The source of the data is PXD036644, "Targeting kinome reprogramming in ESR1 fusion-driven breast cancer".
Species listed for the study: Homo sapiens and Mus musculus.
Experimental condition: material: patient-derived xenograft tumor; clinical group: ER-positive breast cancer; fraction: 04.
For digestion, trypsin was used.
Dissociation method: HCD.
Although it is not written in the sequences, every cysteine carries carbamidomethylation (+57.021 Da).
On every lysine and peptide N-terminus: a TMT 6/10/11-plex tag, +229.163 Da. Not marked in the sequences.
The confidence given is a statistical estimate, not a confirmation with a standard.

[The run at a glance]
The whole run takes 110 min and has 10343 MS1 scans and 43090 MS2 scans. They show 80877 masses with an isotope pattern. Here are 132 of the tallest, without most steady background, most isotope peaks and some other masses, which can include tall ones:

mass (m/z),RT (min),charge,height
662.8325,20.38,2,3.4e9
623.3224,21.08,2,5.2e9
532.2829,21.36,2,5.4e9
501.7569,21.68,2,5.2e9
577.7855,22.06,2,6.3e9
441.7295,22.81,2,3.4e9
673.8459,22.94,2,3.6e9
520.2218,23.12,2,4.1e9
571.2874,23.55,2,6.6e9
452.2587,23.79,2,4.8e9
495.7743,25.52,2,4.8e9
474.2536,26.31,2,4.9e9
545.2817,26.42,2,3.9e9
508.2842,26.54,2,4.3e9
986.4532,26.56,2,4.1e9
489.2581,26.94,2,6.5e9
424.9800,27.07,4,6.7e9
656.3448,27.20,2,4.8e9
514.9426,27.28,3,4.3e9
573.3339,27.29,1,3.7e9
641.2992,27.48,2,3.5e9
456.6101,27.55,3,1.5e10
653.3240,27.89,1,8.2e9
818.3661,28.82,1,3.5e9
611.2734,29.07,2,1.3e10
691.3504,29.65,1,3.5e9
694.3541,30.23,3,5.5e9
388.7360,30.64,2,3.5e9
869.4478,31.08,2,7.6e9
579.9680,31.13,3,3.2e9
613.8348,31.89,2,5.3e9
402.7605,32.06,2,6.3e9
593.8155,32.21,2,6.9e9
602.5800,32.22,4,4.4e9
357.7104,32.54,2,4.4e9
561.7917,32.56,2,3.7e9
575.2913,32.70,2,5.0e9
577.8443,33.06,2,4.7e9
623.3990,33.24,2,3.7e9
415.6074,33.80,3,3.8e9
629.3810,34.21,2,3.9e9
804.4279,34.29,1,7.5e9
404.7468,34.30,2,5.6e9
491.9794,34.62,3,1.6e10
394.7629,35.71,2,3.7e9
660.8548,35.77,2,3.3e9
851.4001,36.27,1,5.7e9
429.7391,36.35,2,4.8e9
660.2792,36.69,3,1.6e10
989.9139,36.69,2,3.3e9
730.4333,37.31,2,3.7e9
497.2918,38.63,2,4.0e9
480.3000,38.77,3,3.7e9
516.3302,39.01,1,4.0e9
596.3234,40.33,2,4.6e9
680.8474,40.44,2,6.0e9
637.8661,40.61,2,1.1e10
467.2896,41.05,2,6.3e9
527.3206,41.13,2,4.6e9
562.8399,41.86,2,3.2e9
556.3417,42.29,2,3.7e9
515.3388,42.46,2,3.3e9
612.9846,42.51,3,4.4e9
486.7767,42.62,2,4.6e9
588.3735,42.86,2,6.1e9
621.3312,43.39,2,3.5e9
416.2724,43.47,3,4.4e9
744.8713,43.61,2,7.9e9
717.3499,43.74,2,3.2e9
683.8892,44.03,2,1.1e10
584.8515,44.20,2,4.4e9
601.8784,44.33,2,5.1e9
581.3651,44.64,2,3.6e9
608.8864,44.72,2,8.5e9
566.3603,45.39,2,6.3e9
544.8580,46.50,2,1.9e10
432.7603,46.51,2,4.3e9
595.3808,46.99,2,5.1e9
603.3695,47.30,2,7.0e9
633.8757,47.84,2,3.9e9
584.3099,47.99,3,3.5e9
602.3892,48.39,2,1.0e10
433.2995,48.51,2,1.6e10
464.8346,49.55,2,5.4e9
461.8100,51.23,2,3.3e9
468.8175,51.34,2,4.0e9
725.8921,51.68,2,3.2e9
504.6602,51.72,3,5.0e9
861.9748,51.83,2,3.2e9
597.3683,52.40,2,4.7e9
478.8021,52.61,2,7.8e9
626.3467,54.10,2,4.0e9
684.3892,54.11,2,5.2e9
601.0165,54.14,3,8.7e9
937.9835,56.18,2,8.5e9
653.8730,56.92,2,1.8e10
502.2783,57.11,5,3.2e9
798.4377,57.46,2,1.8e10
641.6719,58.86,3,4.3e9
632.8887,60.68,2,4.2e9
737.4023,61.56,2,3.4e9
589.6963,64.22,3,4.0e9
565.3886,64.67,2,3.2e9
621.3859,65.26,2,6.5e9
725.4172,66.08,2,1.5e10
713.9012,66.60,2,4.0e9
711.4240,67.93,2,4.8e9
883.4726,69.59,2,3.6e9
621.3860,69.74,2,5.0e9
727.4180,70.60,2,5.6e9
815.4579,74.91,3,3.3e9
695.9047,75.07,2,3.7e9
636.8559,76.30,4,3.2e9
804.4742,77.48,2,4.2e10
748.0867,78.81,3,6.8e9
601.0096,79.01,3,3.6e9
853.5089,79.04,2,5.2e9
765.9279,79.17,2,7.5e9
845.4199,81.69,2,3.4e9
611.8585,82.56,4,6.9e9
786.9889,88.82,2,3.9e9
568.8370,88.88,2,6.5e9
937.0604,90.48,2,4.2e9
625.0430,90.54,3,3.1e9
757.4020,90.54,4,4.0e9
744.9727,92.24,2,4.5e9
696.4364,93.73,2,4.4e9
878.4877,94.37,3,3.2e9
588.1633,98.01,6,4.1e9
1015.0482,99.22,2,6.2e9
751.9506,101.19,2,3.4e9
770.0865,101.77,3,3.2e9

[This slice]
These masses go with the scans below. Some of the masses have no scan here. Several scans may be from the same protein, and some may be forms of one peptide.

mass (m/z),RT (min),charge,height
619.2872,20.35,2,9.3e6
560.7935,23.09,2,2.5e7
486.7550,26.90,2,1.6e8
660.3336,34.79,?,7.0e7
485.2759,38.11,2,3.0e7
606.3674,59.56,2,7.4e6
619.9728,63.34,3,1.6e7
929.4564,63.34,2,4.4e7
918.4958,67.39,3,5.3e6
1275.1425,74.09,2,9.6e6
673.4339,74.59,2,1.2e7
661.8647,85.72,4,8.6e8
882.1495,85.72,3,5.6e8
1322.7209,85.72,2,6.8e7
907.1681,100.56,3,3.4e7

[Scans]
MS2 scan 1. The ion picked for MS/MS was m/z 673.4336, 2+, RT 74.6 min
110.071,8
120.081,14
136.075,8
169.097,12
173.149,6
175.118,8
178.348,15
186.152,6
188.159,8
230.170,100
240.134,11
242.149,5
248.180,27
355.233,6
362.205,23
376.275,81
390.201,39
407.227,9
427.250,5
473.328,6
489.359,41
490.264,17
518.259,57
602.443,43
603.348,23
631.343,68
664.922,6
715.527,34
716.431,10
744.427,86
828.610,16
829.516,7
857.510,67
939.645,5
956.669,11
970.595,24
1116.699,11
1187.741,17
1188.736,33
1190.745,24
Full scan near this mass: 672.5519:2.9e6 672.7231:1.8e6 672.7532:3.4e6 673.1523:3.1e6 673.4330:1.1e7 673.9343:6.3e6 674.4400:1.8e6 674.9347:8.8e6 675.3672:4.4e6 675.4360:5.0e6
Best candidate: CQLLLIK [more likely than not, 80%]; else CQLLILK [less likely, 15%]
From: Integrator complex subunit 4 (INTS4, Q96HW7, Homo sapiens) (or a close relative)
Annotation (first sequence): cleaved tag = 230.170; int(QL) = 242.149; int(QLL) = 355.233; a1 = 362.205; y1 = 376.275; b1 = 390.201; y2 = 489.359; a2 = 490.264; b2 = 518.259; y3 = 602.443; a3 = 603.348; b3 = 631.343; prec-NH3++ = 664.922; y4 = 715.527; a4 = 716.431; b4 = 744.427; y5 = 828.610; a5 = 829.516; b5 = 857.510; y6-NH3 = 939.645; y6 = 956.669; b6 = 970.595

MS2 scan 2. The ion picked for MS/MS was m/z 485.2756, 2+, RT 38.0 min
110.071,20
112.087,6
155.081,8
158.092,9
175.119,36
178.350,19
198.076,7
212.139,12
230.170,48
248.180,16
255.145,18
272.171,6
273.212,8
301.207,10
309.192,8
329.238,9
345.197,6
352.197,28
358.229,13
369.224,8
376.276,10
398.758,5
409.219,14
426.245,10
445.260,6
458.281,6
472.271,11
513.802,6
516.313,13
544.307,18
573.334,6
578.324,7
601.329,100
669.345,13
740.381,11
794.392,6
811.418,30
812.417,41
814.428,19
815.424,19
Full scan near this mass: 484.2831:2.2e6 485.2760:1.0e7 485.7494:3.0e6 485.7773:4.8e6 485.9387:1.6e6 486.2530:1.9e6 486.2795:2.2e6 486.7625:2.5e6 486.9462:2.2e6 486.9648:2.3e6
Best candidate: AGWGPPR [almost certain, 99%]
From: Branched-chain-amino-acid aminotransferase, mitochondrial (Bcat2, O35855, Mus musculus)
Annotation: immonium R-NH3 = 112.087; int(GP) = 155.081; y1-NH3 = 158.092; y1 = 175.119; cleaved tag = 230.170; y2-NH3 = 255.145; y2 = 272.171; a1 = 273.212; b1 = 301.207; y3-NH3 = 352.197; b2 = 358.229; y3 = 369.224; y4-NH3 = 409.219; y4 = 426.245; a3 = 516.313; b3 = 544.307; a4 = 573.334; b4 = 601.329; y6 = 669.345

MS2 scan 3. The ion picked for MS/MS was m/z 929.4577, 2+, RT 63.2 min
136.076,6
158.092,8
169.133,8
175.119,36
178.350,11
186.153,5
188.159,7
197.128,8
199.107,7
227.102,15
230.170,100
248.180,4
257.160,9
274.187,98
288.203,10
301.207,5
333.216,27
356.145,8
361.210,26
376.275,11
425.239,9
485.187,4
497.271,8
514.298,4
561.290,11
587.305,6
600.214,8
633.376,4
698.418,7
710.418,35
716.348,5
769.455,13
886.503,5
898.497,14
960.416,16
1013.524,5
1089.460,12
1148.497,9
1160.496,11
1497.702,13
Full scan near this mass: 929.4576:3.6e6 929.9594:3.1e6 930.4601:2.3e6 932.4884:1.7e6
Best candidate: MPEEEDEAPVLDVR [almost certain, 99%]
From: REST corepressor 1 (RCOR1, Q9UKL0, Homo sapiens)
Annotation: y1-NH3 = 158.092; int(PV-CO) = 169.133; y1 = 175.119; int(PV) = 197.128; int(PE-CO) = 199.107; int(PE) = 227.102; cleaved tag = 230.170; y2-NH3 = 257.160; y2 = 274.187; a1 = 333.216; int(PEE) = 356.145; b1 = 361.210; int(PVLD) = 425.239; int(PEEE) = 485.187; b3 = 587.305; int(PEEED) = 600.214; y6 = 698.418; b4 = 716.348; y7 = 769.455; y8 = 898.497; b6 = 960.416; y9 = 1013.524; b7 = 1089.460; b8 = 1160.496; y13 = 1497.702

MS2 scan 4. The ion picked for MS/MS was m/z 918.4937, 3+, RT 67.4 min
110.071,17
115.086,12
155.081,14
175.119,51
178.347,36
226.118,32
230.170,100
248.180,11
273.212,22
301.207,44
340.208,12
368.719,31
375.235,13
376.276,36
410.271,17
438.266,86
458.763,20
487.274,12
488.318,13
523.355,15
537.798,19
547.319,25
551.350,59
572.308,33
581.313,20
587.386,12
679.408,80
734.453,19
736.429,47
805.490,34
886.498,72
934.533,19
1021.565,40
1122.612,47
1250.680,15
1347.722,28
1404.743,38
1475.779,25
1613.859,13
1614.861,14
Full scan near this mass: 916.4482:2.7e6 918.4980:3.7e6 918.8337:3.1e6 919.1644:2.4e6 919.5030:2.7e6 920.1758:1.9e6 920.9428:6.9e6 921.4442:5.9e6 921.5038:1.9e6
Best candidate: AHLQGPTGTSVAGPQTSEAFVITVR [almost certain, 99%]
From: Chondroitin sulfate proteoglycan 4 (Cspg4, Q8VHY0, Mus musculus)
Annotation: immonium H = 110.071; int(GP) = 155.081; y1 = 175.119; int(PQ) = 226.118; cleaved tag = 230.170; a1 = 273.212; b1 = 301.207; b4++ = 340.208; b5++ = 368.719; y3 = 375.235; a2 = 410.271; b2 = 438.266; b7-H2O++ = 458.763; b8-H2O++ = 487.274; y4 = 488.318; a3 = 523.355; b9-H2O++ = 537.798; b3 = 551.350; b10-H2O++ = 581.313; y5 = 587.386; b4 = 679.408; y6 = 734.453; b5 = 736.429; y7 = 805.490; b7 = 934.533; y9 = 1021.565; y10 = 1122.612; y11 = 1250.680; y12 = 1347.722; y13 = 1404.743; y14 = 1475.779; b15-H2O = 1613.859; b15-H2O iso1 = 1614.861

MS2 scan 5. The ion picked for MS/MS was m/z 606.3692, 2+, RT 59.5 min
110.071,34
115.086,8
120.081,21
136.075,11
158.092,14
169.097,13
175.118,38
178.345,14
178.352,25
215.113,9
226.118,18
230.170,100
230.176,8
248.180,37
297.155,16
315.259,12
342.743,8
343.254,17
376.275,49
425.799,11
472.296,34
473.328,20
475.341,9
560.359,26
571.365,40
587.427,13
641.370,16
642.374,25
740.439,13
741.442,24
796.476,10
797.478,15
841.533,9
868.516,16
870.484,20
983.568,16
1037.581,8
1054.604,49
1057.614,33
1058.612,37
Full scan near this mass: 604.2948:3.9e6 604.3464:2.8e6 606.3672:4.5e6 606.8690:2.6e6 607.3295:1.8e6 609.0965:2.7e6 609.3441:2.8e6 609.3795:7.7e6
Best candidate: LEVPQALGR [almost certain, 99%]
From: Chondroitin sulfate proteoglycan 4 (Cspg4, Q8VHY0, Mus musculus)
Annotation: y1-NH3 = 158.092; y1 = 175.118; y2-NH3 = 215.113; cleaved tag = 230.170; int(PQA) = 297.155; a1 = 315.259; b1 = 343.254; b2 = 472.296; b3 = 571.365; y6 = 641.370; y7 = 740.439; b5 = 796.476

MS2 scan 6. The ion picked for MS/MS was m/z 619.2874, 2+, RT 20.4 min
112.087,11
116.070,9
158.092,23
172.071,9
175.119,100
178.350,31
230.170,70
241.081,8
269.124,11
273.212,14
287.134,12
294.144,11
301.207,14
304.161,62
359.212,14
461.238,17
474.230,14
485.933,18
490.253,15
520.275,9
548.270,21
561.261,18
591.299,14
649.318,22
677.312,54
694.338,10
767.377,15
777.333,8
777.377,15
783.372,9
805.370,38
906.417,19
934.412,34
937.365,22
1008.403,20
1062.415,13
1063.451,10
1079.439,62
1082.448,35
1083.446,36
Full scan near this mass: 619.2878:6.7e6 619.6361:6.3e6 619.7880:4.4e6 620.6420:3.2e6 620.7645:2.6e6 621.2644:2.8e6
Best candidate: ACSEQEER [almost certain, 99%]
From: Syntaxin-16 (Stx16, Q8BVI5, Mus musculus)
Annotation: immonium R-NH3 = 112.087; y1-NH3 = 158.092; y1 = 175.119; cleaved tag = 230.170; a1 = 273.212; y2-NH3 = 287.134; b1 = 301.207; y2 = 304.161; b2 = 461.238; a3 = 520.275; b3 = 548.270; y4 = 561.261; a4 = 649.318; b4 = 677.312; y6 = 777.333; a5 = 777.377; b5 = 805.370; a6 = 906.417; b6 = 934.412; y7 = 937.365; b7 = 1063.451

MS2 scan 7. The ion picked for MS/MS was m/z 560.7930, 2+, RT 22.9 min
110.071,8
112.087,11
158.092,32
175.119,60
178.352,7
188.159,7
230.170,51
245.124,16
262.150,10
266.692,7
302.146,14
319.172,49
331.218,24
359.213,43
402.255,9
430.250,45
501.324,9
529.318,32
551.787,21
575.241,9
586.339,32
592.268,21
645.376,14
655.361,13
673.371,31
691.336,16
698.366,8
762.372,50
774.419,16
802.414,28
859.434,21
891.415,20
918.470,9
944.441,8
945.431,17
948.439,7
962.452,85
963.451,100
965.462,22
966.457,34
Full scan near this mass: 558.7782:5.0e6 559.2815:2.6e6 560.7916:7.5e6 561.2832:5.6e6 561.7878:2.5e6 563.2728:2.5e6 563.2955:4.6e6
Best candidate: EAVGSEGSR [almost certain, 99%]
From: Intermembrane lipid transfer protein VPS13D (VPS13D, Q5THJ4, Homo sapiens)
Annotation: immonium R-NH3 = 112.087; y1-NH3 = 158.092; y1 = 175.119; cleaved tag = 230.170; y2-NH3 = 245.124; y2 = 262.150; y3-NH3 = 302.146; y3 = 319.172; a1 = 331.218; b1 = 359.213; a2 = 402.255; b2 = 430.250; a3 = 501.324; b3 = 529.318; prec-H2O++ = 551.787; y6-NH3 = 575.241; b4 = 586.339; y6 = 592.268; a5 = 645.376; b5-H2O = 655.361; b5 = 673.371; y7 = 691.336; y8 = 762.372; a6 = 774.419; b6 = 802.414; b7 = 859.434

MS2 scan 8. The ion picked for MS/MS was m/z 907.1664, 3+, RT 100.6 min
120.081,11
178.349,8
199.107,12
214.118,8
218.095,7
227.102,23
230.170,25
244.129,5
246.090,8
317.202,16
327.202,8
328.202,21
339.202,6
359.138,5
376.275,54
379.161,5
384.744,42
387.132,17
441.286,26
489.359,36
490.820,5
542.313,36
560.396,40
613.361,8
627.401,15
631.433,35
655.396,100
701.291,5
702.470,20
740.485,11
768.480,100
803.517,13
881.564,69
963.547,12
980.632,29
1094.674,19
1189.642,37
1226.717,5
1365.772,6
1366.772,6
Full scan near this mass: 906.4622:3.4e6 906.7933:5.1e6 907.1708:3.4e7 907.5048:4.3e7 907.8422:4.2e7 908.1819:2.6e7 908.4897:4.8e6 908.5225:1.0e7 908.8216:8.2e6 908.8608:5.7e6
Best candidate: SPQLILVNMASFPECTAAAIK [almost certain, 99%]
From: Ribosome-recycling factor, mitochondrial (MRRF, Q96E11, Homo sapiens)
Annotation: immonium F = 120.081; int(PE-CO) = 199.107; int(VN) = 214.118; int(NM-CO) = 218.095; int(PE) = 227.102; cleaved tag = 230.170; int(TAA) = 244.129; int(NM) = 246.090; b1 = 317.202; int(LVN) = 327.202; int(PQL) = 339.202; y1 = 376.275; int(PEC) = 387.132; y2 = 489.359; b3 = 542.313; y3 = 560.396; a4 = 627.401; y4 = 631.433; b4 = 655.396; y5 = 702.470; a5 = 740.485; b5 = 768.480; y6 = 803.517; b6 = 881.564; y7 = 963.547; b7 = 980.632; b8 = 1094.674; y9 = 1189.642; b11-H2O = 1365.772; b11-H2O iso1 = 1366.772

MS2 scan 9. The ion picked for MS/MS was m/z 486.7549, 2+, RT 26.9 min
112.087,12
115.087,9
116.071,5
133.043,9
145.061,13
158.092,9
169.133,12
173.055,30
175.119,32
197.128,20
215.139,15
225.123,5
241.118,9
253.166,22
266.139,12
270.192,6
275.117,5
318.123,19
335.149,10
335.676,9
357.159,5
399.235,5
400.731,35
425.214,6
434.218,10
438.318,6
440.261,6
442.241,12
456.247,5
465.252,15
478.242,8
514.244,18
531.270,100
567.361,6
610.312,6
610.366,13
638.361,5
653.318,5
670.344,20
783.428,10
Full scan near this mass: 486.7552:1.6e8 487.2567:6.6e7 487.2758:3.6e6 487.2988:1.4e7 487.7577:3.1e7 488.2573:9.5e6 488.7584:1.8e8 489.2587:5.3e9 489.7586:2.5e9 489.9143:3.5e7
Best candidate: no reliable match

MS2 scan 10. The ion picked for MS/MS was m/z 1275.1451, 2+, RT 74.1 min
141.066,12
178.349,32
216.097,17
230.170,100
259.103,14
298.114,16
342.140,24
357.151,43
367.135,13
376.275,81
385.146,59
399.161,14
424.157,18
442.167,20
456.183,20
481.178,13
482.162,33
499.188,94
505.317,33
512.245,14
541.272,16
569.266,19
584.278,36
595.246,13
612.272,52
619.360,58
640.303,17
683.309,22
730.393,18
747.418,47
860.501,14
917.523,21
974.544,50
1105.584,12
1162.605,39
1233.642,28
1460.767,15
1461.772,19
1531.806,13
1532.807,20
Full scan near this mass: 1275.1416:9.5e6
Best candidate: not identified

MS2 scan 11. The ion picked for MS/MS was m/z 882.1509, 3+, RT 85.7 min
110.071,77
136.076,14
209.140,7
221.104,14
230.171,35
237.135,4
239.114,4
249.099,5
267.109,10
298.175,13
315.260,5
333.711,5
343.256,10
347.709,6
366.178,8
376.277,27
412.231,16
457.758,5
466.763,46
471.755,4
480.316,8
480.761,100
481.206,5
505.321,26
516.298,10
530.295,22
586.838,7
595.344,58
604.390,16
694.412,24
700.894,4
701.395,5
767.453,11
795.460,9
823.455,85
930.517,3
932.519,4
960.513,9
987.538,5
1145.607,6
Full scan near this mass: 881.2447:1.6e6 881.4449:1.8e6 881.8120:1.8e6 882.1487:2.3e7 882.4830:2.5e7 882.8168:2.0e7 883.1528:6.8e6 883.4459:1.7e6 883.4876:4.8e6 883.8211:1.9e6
Best candidate: LHDVEHVLIDVGTGYYVEK [almost certain, 99%]
From: Prefoldin subunit 5 (PFDN5, Q99471, Homo sapiens)
Annotation: immonium H = 110.071; immonium Y = 136.076; int(HV-CO) = 209.140; cleaved tag = 230.171; int(HV) = 237.135; int(EH-CO) = 239.114; int(EH-H2O) = 249.099; int(EH) = 267.109; b3++ = 298.175; a1 = 315.260; b1 = 343.256; b4++ = 347.709; int(VEH) = 366.178; y1 = 376.277; b5++ = 412.231; b6-H2O++ = 471.755; b2 = 480.316; b6++ = 480.761; int(HDVE) = 481.206; y2 = 505.321; b7++ = 530.295; b8++ = 586.838; b3 = 595.344; y3 = 604.390; b4 = 694.412; b10++ = 700.894; b10++ iso1 = 701.395; y4 = 767.453; a5 = 795.460; b5 = 823.455; y5 = 930.517; a6 = 932.519; b6 = 960.513; y6 = 987.538; y8 = 1145.607

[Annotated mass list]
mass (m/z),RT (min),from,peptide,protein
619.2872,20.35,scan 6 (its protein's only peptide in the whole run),ACSEQEER,Stx16 (rests on one peptide)
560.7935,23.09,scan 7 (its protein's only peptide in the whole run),EAVGSEGSR,VPS13D (rests on one peptide)
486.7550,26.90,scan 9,not assigned,-
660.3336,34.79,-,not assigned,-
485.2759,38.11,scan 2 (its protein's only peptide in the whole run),AGWGPPR,Bcat2 (rests on one peptide)
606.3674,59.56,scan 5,LEVPQALGR,Cspg4
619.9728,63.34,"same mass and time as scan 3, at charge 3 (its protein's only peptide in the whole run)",MPEEEDEAPVLDVR,RCOR1 (rests on one peptide)
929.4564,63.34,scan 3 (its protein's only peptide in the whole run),MPEEEDEAPVLDVR,RCOR1 (rests on one peptide)
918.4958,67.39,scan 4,AHLQGPTGTSVAGPQTSEAFVITVR,Cspg4
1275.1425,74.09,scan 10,not assigned,-
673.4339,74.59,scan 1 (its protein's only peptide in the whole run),CQLLLIK (I or L uncertain),INTS4 (or a close relative) (rests on one peptide)
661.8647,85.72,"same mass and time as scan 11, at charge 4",LHDVEHVLIDVGTGYYVEK,PFDN5
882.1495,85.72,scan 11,LHDVEHVLIDVGTGYYVEK,PFDN5
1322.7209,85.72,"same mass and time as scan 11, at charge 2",LHDVEHVLIDVGTGYYVEK,PFDN5
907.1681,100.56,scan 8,SPQLILVNMASFPECTAAAIK,MRRF

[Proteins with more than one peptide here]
- Scans 4 and 5: 2 peptides of Chondroitin sulfate proteoglycan 4 (Cspg4, Q8VHY0, Mus musculus). These scans cover residues 1807-1831 and 1955-1963 of its 2327 residues.